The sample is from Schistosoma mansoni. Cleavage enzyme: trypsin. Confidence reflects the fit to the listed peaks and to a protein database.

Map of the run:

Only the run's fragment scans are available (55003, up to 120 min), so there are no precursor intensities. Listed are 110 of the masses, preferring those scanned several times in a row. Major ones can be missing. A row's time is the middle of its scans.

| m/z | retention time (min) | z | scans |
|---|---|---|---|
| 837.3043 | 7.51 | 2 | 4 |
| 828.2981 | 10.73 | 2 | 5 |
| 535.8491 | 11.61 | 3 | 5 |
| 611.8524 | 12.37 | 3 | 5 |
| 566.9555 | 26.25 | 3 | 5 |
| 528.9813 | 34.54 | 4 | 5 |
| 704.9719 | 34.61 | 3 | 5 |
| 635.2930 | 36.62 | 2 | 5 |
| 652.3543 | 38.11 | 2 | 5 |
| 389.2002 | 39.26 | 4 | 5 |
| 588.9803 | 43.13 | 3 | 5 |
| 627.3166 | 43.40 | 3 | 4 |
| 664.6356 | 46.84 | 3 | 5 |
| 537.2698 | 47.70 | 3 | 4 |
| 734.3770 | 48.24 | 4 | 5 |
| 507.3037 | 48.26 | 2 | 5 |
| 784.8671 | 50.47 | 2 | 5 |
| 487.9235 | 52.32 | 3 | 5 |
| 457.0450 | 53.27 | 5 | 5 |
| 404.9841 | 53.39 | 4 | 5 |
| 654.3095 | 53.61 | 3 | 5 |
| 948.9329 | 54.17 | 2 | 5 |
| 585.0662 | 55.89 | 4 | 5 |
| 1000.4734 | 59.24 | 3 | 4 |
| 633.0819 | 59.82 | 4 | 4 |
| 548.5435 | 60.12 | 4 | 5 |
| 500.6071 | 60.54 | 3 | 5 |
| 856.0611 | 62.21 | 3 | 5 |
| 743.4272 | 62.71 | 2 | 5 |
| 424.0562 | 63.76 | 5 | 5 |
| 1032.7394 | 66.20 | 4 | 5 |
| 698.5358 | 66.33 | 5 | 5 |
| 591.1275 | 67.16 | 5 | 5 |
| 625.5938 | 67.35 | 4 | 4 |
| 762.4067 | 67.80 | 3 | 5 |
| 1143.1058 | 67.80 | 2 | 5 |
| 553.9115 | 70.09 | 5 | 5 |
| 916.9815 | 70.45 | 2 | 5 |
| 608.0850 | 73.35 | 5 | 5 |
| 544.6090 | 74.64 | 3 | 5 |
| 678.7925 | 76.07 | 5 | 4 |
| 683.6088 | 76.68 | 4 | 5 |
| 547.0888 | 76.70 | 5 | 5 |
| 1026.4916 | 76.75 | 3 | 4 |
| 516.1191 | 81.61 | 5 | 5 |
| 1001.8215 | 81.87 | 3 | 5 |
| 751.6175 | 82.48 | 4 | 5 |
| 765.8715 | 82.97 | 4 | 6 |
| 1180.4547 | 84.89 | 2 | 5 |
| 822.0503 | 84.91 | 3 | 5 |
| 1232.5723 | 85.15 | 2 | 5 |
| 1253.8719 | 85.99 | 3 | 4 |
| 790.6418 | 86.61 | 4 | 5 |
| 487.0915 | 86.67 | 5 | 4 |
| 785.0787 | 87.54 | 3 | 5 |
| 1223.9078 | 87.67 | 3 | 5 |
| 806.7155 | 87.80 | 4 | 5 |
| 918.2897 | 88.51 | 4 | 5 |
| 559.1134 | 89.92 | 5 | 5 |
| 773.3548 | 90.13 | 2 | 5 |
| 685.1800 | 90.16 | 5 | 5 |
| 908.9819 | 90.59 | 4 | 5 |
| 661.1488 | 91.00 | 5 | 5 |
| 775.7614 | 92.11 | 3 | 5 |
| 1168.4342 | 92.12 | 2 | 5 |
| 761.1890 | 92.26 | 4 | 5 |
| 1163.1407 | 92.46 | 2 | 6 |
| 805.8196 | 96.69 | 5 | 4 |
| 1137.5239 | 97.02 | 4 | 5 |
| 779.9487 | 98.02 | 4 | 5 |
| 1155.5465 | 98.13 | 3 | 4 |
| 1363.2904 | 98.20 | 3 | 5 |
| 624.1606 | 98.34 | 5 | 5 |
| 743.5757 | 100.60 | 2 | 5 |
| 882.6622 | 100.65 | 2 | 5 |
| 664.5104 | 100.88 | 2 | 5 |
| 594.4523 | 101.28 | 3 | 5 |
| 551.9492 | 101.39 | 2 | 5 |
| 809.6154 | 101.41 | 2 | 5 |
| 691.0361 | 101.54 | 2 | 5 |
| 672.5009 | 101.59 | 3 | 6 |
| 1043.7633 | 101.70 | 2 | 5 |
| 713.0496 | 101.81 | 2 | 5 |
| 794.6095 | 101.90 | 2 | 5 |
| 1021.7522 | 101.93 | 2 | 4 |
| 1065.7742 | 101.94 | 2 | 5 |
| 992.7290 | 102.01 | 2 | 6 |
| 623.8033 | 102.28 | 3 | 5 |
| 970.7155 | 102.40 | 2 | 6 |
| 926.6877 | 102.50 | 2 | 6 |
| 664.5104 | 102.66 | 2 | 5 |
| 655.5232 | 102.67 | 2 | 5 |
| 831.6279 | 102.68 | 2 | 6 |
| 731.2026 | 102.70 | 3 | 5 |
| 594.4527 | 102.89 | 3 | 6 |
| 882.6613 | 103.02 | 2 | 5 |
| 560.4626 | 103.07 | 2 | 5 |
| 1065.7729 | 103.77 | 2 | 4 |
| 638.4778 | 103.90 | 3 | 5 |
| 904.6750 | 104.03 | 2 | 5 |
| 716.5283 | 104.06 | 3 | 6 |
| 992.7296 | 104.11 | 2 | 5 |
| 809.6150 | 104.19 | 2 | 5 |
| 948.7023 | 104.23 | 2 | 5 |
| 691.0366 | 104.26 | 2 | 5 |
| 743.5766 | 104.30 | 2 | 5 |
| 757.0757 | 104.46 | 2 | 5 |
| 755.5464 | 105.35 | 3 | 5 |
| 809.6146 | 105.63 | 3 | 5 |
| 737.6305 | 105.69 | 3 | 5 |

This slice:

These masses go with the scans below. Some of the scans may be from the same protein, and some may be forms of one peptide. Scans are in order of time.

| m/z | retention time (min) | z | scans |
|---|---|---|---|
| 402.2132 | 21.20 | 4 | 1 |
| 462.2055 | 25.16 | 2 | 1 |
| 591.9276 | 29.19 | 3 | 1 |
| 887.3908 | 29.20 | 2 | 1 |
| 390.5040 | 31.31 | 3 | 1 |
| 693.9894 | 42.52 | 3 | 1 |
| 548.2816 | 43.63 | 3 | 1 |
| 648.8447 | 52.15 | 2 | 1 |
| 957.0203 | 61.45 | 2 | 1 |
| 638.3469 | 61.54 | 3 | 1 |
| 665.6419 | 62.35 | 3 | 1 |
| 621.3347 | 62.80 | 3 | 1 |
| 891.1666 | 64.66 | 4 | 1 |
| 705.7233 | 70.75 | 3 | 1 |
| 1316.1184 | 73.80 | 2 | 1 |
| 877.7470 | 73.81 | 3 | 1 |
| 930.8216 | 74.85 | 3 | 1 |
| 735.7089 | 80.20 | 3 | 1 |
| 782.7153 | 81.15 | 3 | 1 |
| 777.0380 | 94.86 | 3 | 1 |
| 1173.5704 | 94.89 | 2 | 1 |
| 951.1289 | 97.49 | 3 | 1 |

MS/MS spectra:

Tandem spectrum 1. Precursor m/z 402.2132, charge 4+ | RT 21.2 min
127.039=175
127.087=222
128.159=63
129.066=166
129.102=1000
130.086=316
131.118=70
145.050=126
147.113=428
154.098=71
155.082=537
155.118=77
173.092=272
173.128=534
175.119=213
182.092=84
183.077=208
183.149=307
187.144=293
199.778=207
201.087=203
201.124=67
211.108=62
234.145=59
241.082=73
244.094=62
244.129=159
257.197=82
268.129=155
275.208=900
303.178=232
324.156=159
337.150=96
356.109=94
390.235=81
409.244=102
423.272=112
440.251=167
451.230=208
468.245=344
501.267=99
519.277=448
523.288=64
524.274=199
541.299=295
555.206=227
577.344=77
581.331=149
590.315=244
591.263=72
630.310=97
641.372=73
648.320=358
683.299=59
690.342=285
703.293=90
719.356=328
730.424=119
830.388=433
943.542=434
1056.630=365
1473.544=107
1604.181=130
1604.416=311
Proposed peptide: unassigned

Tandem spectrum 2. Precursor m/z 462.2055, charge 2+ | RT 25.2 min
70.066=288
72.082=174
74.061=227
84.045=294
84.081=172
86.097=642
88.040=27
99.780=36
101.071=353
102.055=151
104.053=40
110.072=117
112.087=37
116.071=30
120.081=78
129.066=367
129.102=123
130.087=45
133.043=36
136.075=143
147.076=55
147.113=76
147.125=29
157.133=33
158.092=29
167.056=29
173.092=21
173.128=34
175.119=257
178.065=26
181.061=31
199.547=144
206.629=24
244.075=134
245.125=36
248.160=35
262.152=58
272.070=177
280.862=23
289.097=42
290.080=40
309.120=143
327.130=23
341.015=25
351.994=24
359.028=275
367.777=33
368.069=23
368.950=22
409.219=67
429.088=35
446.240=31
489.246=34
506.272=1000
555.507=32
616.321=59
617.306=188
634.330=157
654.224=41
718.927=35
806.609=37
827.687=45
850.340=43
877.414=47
Proposed peptide: EC[+57.0215]QPFSR, probable, 95%
From: Hepatopoietin-A (A0A3Q0KP79)
Fragment ions: {"y4": 506.272, "imm(Q)": 101.071, "imm(E-H2O)": 84.045, "imm(P)": 70.066, "y1": 175.119, "y5-NH3": 617.306, "b2-H2O": 272.070, "y5": 634.330, "a1": 102.055, "imm(F)": 120.081, "y3": 409.219, "y5-H2O": 616.321, "y2": 262.152, "b2": 290.080, "imm(R-NH3)": 112.087, "y2-NH3": 245.125, "imm(C(cam))": 133.043, "y4-NH3": 489.246, "y1-NH3": 158.092}

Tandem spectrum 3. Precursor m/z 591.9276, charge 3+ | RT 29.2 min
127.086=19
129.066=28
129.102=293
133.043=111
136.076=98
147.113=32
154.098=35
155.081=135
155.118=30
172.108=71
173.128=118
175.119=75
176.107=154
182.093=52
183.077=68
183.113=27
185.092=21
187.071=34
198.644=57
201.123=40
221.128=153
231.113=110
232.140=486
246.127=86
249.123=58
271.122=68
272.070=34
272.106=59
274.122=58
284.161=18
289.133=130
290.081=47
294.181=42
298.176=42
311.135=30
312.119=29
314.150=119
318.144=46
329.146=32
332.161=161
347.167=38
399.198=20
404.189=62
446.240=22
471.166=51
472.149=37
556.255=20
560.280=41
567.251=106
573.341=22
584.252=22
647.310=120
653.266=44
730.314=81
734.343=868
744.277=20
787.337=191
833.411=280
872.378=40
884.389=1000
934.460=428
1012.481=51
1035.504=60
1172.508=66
Proposed peptide: QAEC[+57.0215]IC[+57.0215]KPGYYGDGR, secure, 99%
From: Hepatopoietin-A (A0A3Q0KP79)
Fragment ions: {"y8": 884.389, "y2": 232.140, "y7": 787.337, "imm(C(cam))": 133.043, "y5": 567.251, "imm(Y)": 136.076, "y6": 730.314, "y1": 175.119, "a2": 172.108, "b2-NH3": 183.077, "y10": 1172.508, "y4": 404.189, "b2-H2O": 182.093, "b4-H2O": 471.166, "y9": 1012.481, "internal PGY": 318.144, "b7-H2O": 872.378, "y3": 347.167, "b4-NH3": 472.149, "b3": 329.146, "b3-H2O": 311.135, "b3-NH3": 312.119, "b5-H2O": 584.252, "internal KPGY": 446.240, "b6-H2O": 744.277}
Probably mixed in: FTTVSSNVDGR, 2+, precursor 591.79. Ions: b2 249.123, y5 560.280, y6 647.310, y7 734.343, y8 833.411, y9 934.460, y10 1035.504

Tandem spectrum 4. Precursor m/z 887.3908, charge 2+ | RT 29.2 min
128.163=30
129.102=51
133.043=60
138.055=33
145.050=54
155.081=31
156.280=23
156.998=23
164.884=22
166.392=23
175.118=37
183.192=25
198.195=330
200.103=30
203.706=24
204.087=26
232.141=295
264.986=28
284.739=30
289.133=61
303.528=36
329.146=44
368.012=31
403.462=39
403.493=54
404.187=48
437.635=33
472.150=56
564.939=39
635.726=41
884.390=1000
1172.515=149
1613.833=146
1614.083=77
The same neutral mass as scan 3, in a different charge state and at about the same time. Recurring here: scan 3's b3, y1, y2, y4, y8 and y10.
Proposed peptide: QAEC[+57.0215]IC[+57.0215]KPGYYGDGR, secure, 99%
From: Hepatopoietin-A (A0A3Q0KP79)
Fragment ions: {"y8": 884.390, "y2": 232.141, "y10": 1172.515, "internal C[+57.0215]K": 289.133, "imm(C(cam))": 133.043, "b4-NH3": 472.150, "y4": 404.187, "b3": 329.146, "y1": 175.118, "internal PG": 155.081, "b2": 200.103}

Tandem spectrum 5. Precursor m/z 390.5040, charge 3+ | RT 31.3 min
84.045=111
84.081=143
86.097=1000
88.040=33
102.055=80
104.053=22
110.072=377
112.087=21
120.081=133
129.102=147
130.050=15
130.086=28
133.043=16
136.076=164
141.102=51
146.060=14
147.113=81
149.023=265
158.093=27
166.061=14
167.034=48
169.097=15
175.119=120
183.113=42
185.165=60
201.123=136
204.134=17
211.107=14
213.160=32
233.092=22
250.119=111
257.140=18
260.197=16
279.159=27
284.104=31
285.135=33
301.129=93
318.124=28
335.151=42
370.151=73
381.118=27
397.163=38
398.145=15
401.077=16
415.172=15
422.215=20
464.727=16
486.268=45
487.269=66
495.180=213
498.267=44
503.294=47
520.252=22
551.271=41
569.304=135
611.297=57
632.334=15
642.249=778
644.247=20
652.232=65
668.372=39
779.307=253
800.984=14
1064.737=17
Proposed peptide: LNYHFC[+57.0215]C[+57.0215]R, secure, 99%
From: Hepatopoietin-A (A0A3Q0KP79)
Fragment ions: {"imm(L/I)": 86.097, "y4": 642.249, "imm(H)": 110.072, "y5": 779.307, "y3": 495.180, "imm(Y)": 136.076, "imm(F)": 120.081, "y1": 175.119, "internal YH": 301.129, "y2": 335.151, "internal HF": 285.135, "y2-NH3": 318.124, "y1-NH3": 158.093, "imm(R-NH3)": 112.087, "internal HF-CO": 257.140, "imm(C(cam))": 133.043, "internal NYH": 415.172, "b2-NH3": 211.107}

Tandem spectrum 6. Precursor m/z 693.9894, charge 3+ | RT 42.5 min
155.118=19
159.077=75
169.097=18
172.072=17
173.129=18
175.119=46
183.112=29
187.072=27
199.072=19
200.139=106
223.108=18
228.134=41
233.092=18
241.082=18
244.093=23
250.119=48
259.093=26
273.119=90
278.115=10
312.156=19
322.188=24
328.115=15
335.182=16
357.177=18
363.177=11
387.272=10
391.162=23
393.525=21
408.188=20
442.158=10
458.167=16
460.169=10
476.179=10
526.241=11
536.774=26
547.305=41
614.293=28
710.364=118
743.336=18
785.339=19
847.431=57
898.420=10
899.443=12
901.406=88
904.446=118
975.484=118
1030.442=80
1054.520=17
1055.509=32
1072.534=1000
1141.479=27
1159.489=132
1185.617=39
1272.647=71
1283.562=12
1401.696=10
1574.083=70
Proposed peptide: TGNYGGEESLPAGHYC[+57.0215]VLR, secure, 99%
From: Hepatopoietin-A (A0A3Q0KP79)
Fragment ions: {"y9": 1072.534, "b12-NH3": 1159.489, "y7": 904.446, "y5": 710.364, "y8": 975.484, "b3": 273.119, "b2": 159.077, "y11": 1272.647, "y6": 847.431, "internal NY-CO": 250.119, "y1": 175.119, "y4": 547.305, "y10": 1185.617, "y9-NH3": 1055.509, "internal GE": 187.072, "internal EE": 259.093, "y9++": 536.774, "internal GGE": 244.093, "internal PA": 169.097, "internal EE-H2O": 241.082, "internal GN": 172.072, "internal PAGHY": 526.241, "internal PAGH": 363.177, "b5-NH3": 476.179, "y3": 387.272, "internal NY": 278.115, "y12": 1401.696}
Probably mixed in: NLEEGTEYEFR, 2+, precursor 693.81. Ions: b2 228.134, y2 322.188, b3 357.177, y4 614.293, y5 743.336, y7 901.406, y8 1030.442

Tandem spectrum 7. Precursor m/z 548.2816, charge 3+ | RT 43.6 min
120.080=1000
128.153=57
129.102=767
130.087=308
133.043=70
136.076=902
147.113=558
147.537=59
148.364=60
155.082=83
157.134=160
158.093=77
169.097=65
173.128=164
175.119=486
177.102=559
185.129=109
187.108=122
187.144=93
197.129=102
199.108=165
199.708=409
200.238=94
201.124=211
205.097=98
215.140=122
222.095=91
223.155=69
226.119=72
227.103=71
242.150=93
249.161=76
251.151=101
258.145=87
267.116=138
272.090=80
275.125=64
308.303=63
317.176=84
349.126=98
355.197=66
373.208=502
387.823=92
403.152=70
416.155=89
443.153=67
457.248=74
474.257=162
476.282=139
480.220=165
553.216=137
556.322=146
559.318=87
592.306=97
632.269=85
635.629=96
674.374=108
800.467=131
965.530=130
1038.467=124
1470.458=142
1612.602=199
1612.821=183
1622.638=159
Proposed peptide: GFLHHYDVSITPEK, probable, 85%
From: Protein argonaute-1 (A0A3Q0KUG5)
Fragment ions: {"imm(F)": 120.080, "imm(Y)": 136.076, "y1-H2O": 129.102, "a2": 177.102, "y1": 147.113, "y3": 373.208, "y1-NH3": 130.087, "internal SI": 201.124, "internal TP": 199.108, "internal SI-CO": 173.128, "y4": 474.257, "internal HHYD": 553.216, "internal IT": 215.140, "y3++": 187.108, "y6": 674.374, "internal IT-H2O": 197.129, "internal LH": 251.151, "b2": 205.097, "b5": 592.306, "internal IT-CO": 187.144, "internal HYD": 416.155, "y2-H2O": 258.145, "internal PE": 227.103, "internal LH-CO": 223.155, "y3-H2O": 355.197, "internal HH": 275.125}

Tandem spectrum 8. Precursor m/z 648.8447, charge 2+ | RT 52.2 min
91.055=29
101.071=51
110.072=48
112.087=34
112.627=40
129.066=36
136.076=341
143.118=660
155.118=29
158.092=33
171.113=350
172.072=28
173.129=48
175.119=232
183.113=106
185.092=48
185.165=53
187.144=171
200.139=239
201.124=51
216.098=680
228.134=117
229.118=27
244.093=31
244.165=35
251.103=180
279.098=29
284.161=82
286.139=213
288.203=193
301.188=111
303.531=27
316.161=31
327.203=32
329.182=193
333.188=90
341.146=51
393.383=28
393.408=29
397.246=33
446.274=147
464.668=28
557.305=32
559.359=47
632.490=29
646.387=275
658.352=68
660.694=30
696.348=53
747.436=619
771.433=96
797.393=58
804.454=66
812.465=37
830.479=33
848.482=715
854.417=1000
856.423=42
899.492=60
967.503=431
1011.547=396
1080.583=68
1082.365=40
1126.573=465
Proposed peptide: GIDYTTSILGTR, secure, 99%
From: Hepatopoietin-A (A0A3Q0KP79)
Fragment ions: {"y8": 848.482, "a2": 143.118, "y7": 747.436, "y10": 1126.573, "y9": 1011.547, "b2": 171.113, "imm(Y)": 136.076, "y6": 646.387, "y1": 175.119, "b3": 286.139, "internal DY-CO": 251.103, "y4": 446.274, "internal SI-H2O": 183.113, "y3": 333.188, "internal SI": 201.124, "internal SI-CO": 173.129, "y5": 559.359, "imm(R-NH3)": 112.087, "y1-NH3": 158.092, "y8-H2O": 830.479, "y3-NH3": 316.161, "internal DY": 279.098, "internal ID": 229.118}

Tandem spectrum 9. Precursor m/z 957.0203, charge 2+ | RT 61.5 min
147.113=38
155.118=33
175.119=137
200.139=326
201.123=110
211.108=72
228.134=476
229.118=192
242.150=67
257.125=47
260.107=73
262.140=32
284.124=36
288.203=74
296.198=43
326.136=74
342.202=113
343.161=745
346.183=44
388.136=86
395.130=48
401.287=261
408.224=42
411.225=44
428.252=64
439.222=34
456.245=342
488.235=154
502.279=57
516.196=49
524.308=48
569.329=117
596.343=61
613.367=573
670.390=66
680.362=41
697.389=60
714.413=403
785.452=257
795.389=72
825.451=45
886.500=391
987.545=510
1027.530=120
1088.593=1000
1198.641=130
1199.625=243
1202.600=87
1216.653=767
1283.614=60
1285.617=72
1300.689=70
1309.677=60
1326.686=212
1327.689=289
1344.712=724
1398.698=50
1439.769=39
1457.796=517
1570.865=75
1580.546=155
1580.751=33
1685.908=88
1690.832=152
Proposed peptide: NIDLLQQTTTATPDIIR, secure, 99%
From: Hepatopoietin-A (A0A3Q0KP79)
Fragment ions: {"y10": 1088.593, "y11": 1216.653, "b3": 343.161, "y12": 1344.712, "y5": 613.367, "y13": 1457.796, "y9": 987.545, "b2": 228.134, "y6": 714.413, "y8": 886.500, "b4": 456.245, "a2": 200.139, "y12-NH3": 1327.689, "y3": 401.287, "y7": 785.452, "b11": 1199.625, "internal ID": 229.118, "y1": 175.119, "y11-H2O": 1198.641, "b5": 569.329, "internal IDL": 342.202, "internal ID-CO": 201.123, "y15": 1685.908, "b3-NH3": 326.136, "y2": 288.203, "b2-NH3": 211.108, "internal LQ": 242.150, "a4": 428.252, "y5-NH3": 596.343, "b6": 697.389, "internal QQ": 257.125, "b7": 825.451, "b6-NH3": 680.362, "b4-NH3": 439.222}

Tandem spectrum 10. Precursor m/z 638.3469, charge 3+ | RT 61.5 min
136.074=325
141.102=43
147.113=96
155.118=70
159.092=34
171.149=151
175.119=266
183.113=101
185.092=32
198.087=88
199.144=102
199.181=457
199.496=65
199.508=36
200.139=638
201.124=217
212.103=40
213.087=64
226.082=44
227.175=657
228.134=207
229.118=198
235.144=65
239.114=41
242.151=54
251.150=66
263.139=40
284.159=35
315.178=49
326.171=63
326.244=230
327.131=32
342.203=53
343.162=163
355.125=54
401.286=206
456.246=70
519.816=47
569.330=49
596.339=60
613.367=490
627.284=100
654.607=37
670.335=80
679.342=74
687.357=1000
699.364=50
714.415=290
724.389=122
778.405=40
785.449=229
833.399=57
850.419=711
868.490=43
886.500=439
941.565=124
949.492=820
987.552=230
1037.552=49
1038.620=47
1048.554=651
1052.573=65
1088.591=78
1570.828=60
Same neutral mass as scan 9, in a different charge state and at about the same time. Shared peaks include that scan's y1, y3, y5, y6, y7, y8, y9 and y10.
Proposed peptide: NIDLLQQTTTATPDIIR, secure, 99%
From: Hepatopoietin-A (A0A3Q0KP79)
Fragment ions: {"a2": 200.139, "y5": 613.367, "y8": 886.500, "y6": 714.415, "y1": 175.119, "y9": 987.552, "y7": 785.449, "b2": 228.134, "y3": 401.286, "b3": 343.162, "y10": 1088.591, "b4": 456.246, "internal PDI": 326.171, "y5-NH3": 596.339, "internal IDL": 342.203, "b5": 569.330, "y8-H2O": 868.490}
Probably mixed in: LLVVYPWTQR, 2+, precursor 637.87. Ions: b2 227.175, b3 326.244, y5 687.357, y6 850.419, y7 949.492, y8 1048.554

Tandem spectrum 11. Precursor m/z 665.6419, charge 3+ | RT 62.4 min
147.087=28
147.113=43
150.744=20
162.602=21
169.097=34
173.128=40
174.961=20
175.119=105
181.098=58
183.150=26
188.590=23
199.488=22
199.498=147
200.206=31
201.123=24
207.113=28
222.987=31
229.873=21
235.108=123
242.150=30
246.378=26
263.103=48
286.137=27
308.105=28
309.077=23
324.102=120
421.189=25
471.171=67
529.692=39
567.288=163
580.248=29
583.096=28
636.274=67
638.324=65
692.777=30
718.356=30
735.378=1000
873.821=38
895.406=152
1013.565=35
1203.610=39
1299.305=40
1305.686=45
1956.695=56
Proposed peptide: YC[+57.0215]FLQLSSTC[+57.0215]PAGFTSR, probable, 90%
From: Hepatopoietin-A (A0A3Q0KP79)
Fragment ions: {"y7": 735.378, "y5": 567.288, "y8": 895.406, "b2": 324.102, "y1": 175.119, "b3": 471.171, "y6": 638.324, "internal LS-CO": 173.128, "internal PA": 169.097, "y7-NH3": 718.356, "internal LQ": 242.150, "internal C[+57.0215]F": 308.105, "internal C[+57.0215]FL": 421.189, "internal LS": 201.123}

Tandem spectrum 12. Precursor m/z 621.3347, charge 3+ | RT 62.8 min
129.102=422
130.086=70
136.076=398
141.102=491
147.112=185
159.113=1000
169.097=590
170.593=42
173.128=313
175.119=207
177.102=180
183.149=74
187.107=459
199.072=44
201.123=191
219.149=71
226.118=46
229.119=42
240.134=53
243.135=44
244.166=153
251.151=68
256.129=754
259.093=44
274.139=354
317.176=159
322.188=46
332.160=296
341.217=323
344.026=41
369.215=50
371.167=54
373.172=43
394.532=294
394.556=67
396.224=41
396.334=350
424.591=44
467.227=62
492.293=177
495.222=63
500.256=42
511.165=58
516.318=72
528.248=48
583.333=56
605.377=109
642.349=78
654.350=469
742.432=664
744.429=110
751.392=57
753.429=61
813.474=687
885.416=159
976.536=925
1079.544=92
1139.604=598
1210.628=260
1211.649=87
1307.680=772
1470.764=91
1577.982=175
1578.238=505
Proposed peptide: SVSIPAPAYYAHLVAFR, secure, 99%
From: Protein argonaute-1 (A0A3Q0KUG5)
Fragment ions: {"a2": 159.113, "y8": 976.536, "y11": 1307.680, "b3-H2O": 256.129, "y7": 813.474, "y6": 742.432, "y9": 1139.604, "b2-H2O": 169.097, "y11++": 654.350, "b2": 187.107, "imm(Y)": 136.076, "b3": 274.139, "internal SI-CO": 173.128, "internal PAY": 332.160, "y10": 1210.628, "y1": 175.119, "internal SI": 201.123, "y4": 492.293, "y5": 605.377, "internal HL": 251.151, "internal PAYY": 495.222, "internal APA": 240.134, "b4-H2O": 369.215, "y2": 322.188}

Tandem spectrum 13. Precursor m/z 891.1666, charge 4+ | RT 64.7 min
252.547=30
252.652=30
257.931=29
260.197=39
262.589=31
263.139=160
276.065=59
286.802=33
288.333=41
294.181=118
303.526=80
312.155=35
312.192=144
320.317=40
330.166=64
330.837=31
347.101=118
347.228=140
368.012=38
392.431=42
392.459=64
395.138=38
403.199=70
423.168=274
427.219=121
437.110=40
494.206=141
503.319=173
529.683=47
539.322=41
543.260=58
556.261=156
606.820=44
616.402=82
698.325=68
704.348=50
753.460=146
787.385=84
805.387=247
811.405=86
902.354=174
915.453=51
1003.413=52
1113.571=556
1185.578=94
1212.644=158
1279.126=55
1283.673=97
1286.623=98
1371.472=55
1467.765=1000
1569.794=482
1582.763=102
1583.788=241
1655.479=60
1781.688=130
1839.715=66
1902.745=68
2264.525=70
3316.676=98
Proposed peptide: YVC[+57.0215]APITPLTDEC[+57.0215]ADLC[+57.0215]DPSAVC[+57.0215]AEHLGVSLK, probable, 90%
From: Hepatopoietin-A (A0A3Q0KP79)
Fragment ions: {"y14": 1467.765, "y10": 1113.571, "b3": 423.168, "b7": 805.387, "y5": 503.319, "b2": 263.139, "y11": 1212.644, "internal PLTDE": 556.261, "y7": 753.460, "internal PIT": 312.192, "b4": 494.206, "y3": 347.228, "internal PLTD": 427.219, "internal PIT-H2O": 294.181, "internal C[+57.0215]AD": 347.101, "y12": 1283.673, "b7-H2O": 787.385, "y6": 616.402, "internal LTD": 330.166, "internal C[+57.0215]D": 276.065, "b6": 704.348, "y11++": 606.820, "y2": 260.197, "internal LTD-H2O": 312.155}

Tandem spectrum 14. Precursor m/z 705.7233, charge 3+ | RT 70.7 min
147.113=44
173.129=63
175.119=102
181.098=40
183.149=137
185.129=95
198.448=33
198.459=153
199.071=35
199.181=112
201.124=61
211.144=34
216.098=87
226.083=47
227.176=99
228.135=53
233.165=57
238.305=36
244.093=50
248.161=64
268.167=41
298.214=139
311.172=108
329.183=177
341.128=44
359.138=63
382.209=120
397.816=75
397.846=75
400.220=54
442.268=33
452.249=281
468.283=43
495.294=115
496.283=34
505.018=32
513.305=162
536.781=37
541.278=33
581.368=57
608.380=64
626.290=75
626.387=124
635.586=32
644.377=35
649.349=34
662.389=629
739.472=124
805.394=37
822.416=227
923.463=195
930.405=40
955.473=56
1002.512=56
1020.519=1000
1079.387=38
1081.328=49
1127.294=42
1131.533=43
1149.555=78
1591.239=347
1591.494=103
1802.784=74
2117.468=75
Proposed peptide: ISQLALLINEPTC[+57.0215]PIGFTK, secure, 99%
From: Hepatopoietin-A (A0A3Q0KP79)
Fragment ions: {"y9": 1020.519, "y6": 662.389, "y4": 452.249, "y7": 822.416, "y8": 923.463, "b3": 329.183, "b5": 513.305, "internal LAL": 298.214, "internal PI-CO": 183.149, "b6": 626.387, "b7": 739.472, "b5-H2O": 495.294, "internal LL-CO": 199.181, "b3-H2O": 311.172, "internal LL": 227.176, "internal LA": 185.129, "internal SQ": 216.098, "y10": 1149.555, "b6-H2O": 608.380, "y2": 248.161, "internal PTC[+57.0215]": 359.138, "a2": 173.129, "b2": 201.124, "y9-H2O": 1002.512, "internal SQLA": 400.220, "internal IN": 228.135, "internal NE": 244.093, "internal NE-H2O": 226.083, "internal PTC[+57.0215]-H2O": 341.128, "y1": 147.113, "internal PIG": 268.167, "y7-NH3": 805.394, "y6-H2O": 644.377, "b5-NH3": 496.283, "internal PI": 211.144, "b4": 442.268}

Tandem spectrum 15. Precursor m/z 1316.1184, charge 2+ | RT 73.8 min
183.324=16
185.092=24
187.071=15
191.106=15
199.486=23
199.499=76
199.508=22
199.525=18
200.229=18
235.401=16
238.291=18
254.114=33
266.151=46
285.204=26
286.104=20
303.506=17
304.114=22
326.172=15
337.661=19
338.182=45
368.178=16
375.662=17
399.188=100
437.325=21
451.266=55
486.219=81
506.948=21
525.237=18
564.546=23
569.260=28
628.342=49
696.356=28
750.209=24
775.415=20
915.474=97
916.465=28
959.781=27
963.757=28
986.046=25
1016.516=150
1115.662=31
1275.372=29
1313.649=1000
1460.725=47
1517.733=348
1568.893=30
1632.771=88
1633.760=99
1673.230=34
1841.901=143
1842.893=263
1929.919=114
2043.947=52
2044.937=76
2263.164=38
Proposed peptide: TDSPSVDSPIDGFPAETGPFYLYR, secure, 99%
From: Hepatopoietin-A (A0A3Q0KP79)
Fragment ions: {"y11": 1313.649, "y13": 1517.733, "y16": 1842.893, "y8": 1016.516, "y17": 1929.919, "internal PSVD": 399.188, "y7": 915.474, "y14": 1632.771, "internal PSVDS": 486.219, "y18": 2044.937, "y3": 451.266, "y12": 1460.725, "y2": 338.182, "b6-H2O": 569.260, "internal SP": 185.092, "b3": 304.114, "b3-H2O": 286.104, "internal PID": 326.172}

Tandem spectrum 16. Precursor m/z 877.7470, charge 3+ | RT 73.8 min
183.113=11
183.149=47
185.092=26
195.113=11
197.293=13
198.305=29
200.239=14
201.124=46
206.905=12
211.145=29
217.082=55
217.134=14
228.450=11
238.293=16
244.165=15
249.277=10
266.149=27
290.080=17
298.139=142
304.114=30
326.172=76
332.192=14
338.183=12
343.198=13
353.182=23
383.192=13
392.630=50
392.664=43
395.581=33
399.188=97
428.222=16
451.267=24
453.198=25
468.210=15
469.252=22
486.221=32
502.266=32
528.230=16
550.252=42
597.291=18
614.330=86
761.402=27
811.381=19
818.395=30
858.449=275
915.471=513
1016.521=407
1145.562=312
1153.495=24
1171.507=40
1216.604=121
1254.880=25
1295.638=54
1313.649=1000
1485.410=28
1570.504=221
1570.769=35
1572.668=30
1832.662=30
The same neutral mass as scan 15, in a different charge state and at about the same time. Shared peaks include scan 15's b3, y2, y3, y7, y8 and y11.
Proposed peptide: TDSPSVDSPIDGFPAETGPFYLYR, secure, 99%
From: Hepatopoietin-A (A0A3Q0KP79)
Fragment ions: {"y11": 1313.649, "y7": 915.471, "y8": 1016.521, "y9": 1145.562, "y6": 858.449, "internal PAE": 298.139, "y10": 1216.604, "internal PSVD": 399.188, "y4": 614.330, "internal PID": 326.172, "b2": 217.082, "y11-H2O": 1295.638, "internal PI-CO": 183.149, "b12": 1171.507, "internal PSVDS": 486.221, "b3": 304.114, "internal PI": 211.145, "y5": 761.402, "internal SP": 185.092, "y3": 451.267, "b12-H2O": 1153.495, "internal PIDG": 383.192, "y2": 338.183}

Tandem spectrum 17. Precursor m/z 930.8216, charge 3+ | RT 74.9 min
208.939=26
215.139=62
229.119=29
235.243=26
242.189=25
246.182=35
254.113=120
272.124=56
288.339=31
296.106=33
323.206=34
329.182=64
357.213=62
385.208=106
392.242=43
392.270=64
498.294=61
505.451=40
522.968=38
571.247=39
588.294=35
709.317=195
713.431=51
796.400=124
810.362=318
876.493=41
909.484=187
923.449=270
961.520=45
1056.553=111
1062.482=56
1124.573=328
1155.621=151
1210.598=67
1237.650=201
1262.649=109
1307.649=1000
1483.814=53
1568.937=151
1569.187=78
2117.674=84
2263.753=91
Proposed peptide: TLNPPKYFYIFVPSSIITSC[+57.0215]TDVK, probable, 90%
From: Hepatopoietin-A (A0A3Q0KP79)
Fragment ions: {"y12": 1307.649, "b9": 1124.573, "y7": 810.362, "y8": 923.449, "b10": 1237.650, "y6": 709.317, "internal PPKYFY": 796.400, "internal PSS-H2O": 254.113, "internal PSSI": 385.208, "y11": 1210.598, "b3": 329.182, "b2": 215.139, "internal PSSII": 498.294, "internal PSS": 272.124, "b12": 1483.814, "b8": 961.520, "y2": 246.182, "internal PPK": 323.206}

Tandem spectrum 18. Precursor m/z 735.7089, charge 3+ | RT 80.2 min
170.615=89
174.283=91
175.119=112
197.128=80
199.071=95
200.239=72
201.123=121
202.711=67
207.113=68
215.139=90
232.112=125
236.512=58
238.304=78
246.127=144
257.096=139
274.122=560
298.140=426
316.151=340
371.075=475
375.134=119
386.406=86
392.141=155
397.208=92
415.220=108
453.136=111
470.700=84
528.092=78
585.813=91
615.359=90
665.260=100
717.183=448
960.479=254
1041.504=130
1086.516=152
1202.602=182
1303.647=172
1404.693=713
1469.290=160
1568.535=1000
Proposed peptide: LC[+57.0215]VDTVITTLEESEHLFAK, probable, 90%
From: Centromere/kinetochore protein zw10 homolog (A0A5K4EZM8)
Fragment ions: {"y12": 1404.693, "b2": 274.122, "internal VDT-H2O": 298.140, "internal VDT": 316.151, "y8": 960.479, "y10": 1202.602, "y11": 1303.647, "a2": 246.127, "y2-NH3": 201.123, "internal C[+57.0215]VD": 375.134, "internal VDTV": 415.220, "y5": 615.359}

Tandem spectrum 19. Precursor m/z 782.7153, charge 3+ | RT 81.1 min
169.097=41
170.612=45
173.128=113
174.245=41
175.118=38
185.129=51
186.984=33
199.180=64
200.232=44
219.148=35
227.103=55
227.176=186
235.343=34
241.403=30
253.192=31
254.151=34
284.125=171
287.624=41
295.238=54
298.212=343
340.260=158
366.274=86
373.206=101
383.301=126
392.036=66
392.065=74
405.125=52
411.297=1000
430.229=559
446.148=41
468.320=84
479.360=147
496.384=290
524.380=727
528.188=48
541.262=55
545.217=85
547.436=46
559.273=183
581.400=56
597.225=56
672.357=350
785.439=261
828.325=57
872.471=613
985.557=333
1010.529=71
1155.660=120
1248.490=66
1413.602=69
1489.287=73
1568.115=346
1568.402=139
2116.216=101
Proposed peptide: VNGNC[+57.0215]PADFSEGLLSILEGPEK, secure, 99%
From: Hepatopoietin-A (A0A3Q0KP79)
Fragment ions: {"y8": 872.471, "y4": 430.229, "y6": 672.357, "y9": 985.557, "y7": 785.439, "y5": 559.273, "internal PAD": 284.125, "y11": 1155.660, "y3": 373.206, "b5": 545.217, "b12": 1248.490, "b8": 828.325, "y5-H2O": 541.262, "b5-NH3": 528.188, "internal NGNC[+57.0215]": 446.148}

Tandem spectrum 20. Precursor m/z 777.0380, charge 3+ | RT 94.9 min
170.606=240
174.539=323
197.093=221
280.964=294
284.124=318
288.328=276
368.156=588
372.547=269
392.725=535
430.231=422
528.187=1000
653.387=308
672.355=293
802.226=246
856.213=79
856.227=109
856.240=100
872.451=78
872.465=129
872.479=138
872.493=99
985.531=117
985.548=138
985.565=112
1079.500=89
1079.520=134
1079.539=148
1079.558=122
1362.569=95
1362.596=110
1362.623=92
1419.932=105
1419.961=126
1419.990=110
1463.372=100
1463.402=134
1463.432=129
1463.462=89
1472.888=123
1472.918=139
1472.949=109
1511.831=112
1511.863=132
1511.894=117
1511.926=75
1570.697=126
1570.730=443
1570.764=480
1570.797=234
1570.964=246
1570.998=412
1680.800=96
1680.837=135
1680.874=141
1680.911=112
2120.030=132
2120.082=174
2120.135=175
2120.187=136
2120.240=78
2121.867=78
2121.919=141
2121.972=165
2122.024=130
Proposed peptide: VN[-17.0265]GNC[+57.0215]PADFSEGLLSILEGPEK, outside chance, 30% / VNGN[-17.0265]C[+57.0215]PADFSEGLLSILEGPEK, outside chance, 10%
The fragments leave the site open.
From: Hepatopoietin-A (A0A3Q0KP79), if the peptide is right
Fragment ions (top candidate): {"b5": 528.187, "b4": 368.156, "y4": 430.231, "internal PAD": 284.124, "y6": 672.355, "b2": 197.093, "y8": 872.479, "y9": 985.565}

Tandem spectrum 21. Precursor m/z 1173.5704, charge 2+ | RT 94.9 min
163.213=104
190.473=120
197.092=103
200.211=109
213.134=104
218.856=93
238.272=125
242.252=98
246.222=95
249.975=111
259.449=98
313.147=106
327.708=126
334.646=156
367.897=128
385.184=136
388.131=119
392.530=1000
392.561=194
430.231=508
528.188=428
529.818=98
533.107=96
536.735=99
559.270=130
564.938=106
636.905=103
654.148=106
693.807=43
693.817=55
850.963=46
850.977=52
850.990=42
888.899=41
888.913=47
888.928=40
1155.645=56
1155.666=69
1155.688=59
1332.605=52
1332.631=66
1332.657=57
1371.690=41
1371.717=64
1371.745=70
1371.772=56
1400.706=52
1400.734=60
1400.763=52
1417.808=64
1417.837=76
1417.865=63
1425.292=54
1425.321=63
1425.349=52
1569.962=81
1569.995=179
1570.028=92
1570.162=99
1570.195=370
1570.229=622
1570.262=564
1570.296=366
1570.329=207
The same neutral mass as scan 19, in a different charge state, but 14 min later. Recurring here: scan 19's y4, y5 and y11.
Proposed peptide: VNGNC[+57.0215]PADFSEGLLSILEGPEK, uncertain, 60%
From: Hepatopoietin-A (A0A3Q0KP79), if the peptide is right
Fragment ions: {"y4": 430.231, "b5-NH3": 528.188, "b4": 385.184, "y5": 559.270, "b2-NH3": 197.092, "y13": 1371.745, "y11": 1155.666}

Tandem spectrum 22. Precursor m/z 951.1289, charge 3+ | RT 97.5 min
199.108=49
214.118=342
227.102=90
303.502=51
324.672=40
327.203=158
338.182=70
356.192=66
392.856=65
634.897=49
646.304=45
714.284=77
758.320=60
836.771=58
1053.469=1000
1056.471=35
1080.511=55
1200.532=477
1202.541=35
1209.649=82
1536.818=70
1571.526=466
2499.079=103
Proposed peptide: NVLPDETLSDVLQNLFPEISC[+57.0215]EYR, probable, 90%
From: Hepatopoietin-A (A0A3Q0KP79)
Fragment ions: {"y8": 1053.469, "y9": 1200.532, "b2": 214.118, "b3": 327.203, "internal PE": 227.102, "y5": 714.284, "y2": 338.182, "internal LQN": 356.192, "internal PE-CO": 199.108}

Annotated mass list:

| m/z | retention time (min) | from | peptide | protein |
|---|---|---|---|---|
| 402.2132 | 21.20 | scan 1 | no label | - |
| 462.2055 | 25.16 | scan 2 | EC[+57.0215]QPFSR | Hepatopoietin-A (A0A3Q0KP79) |
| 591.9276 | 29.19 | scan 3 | QAEC[+57.0215]IC[+57.0215]KPGYYGDGR | Hepatopoietin-A (A0A3Q0KP79) |
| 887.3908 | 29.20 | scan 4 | QAEC[+57.0215]IC[+57.0215]KPGYYGDGR | Hepatopoietin-A (A0A3Q0KP79) |
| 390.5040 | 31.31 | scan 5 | LNYHFC[+57.0215]C[+57.0215]R | Hepatopoietin-A (A0A3Q0KP79) |
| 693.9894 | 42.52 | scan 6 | TGNYGGEESLPAGHYC[+57.0215]VLR | Hepatopoietin-A (A0A3Q0KP79) |
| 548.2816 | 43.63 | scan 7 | GFLHHYDVSITPEK | Protein argonaute-1 (A0A3Q0KUG5) |
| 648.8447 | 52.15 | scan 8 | GIDYTTSILGTR | Hepatopoietin-A (A0A3Q0KP79) |
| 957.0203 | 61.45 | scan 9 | NIDLLQQTTTATPDIIR | Hepatopoietin-A (A0A3Q0KP79) |
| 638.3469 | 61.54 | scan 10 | NIDLLQQTTTATPDIIR | Hepatopoietin-A (A0A3Q0KP79) |
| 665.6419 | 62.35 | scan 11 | YC[+57.0215]FLQLSSTC[+57.0215]PAGFTSR | Hepatopoietin-A (A0A3Q0KP79) |
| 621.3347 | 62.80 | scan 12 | SVSIPAPAYYAHLVAFR | Protein argonaute-1 (A0A3Q0KUG5) |
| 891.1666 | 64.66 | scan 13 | YVC[+57.0215]APITPLTDEC[+57.0215]ADLC[+57.0215]DPSAVC[+57.0215]AEHLGVSLK | Hepatopoietin-A (A0A3Q0KP79) |
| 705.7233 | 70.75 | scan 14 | ISQLALLINEPTC[+57.0215]PIGFTK | Hepatopoietin-A (A0A3Q0KP79) |
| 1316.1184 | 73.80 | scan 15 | TDSPSVDSPIDGFPAETGPFYLYR | Hepatopoietin-A (A0A3Q0KP79) |
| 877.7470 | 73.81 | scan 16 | TDSPSVDSPIDGFPAETGPFYLYR | Hepatopoietin-A (A0A3Q0KP79) |
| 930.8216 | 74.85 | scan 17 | TLNPPKYFYIFVPSSIITSC[+57.0215]TDVK | Hepatopoietin-A (A0A3Q0KP79) |
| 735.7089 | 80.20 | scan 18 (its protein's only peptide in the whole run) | LC[+57.0215]VDTVITTLEESEHLFAK | Centromere/kinetochore protein zw10 homolog (A0A5K4EZM8) (rests on one peptide) |
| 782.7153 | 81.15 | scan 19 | VNGNC[+57.0215]PADFSEGLLSILEGPEK | Hepatopoietin-A (A0A3Q0KP79) |
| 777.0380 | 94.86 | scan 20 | VN[-17.0265]GNC[+57.0215]PADFSEGLLSILEGPEK (only a guess) | Hepatopoietin-A (A0A3Q0KP79), if the peptide is right |
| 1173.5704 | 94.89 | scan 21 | VNGNC[+57.0215]PADFSEGLLSILEGPEK (uncertain) | Hepatopoietin-A (A0A3Q0KP79), if the peptide is right |
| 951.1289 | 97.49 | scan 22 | NVLPDETLSDVLQNLFPEISC[+57.0215]EYR | Hepatopoietin-A (A0A3Q0KP79) |

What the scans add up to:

- Scans 2, 3, 4, 5, 6, 8, 9, 10, 11, 13, 14, 15, 16, 17, 19 and 22: 13 peptides of Hepatopoietin-A (A0A3Q0KP79). These scans cover residues 500-523, 537-555, 784-800, 1224-1264, 1279-1295, 1310-1341, 1932-1943, 1975-2021, 2051-2057 and 2117-2140 of its 2288 residues. Scans 20 and 21 may belong here too.
- Scans 7 and 12: 2 peptides of Protein argonaute-1 (A0A3Q0KUG5). These scans cover residues 201-214 and 946-962 of its 1009 residues.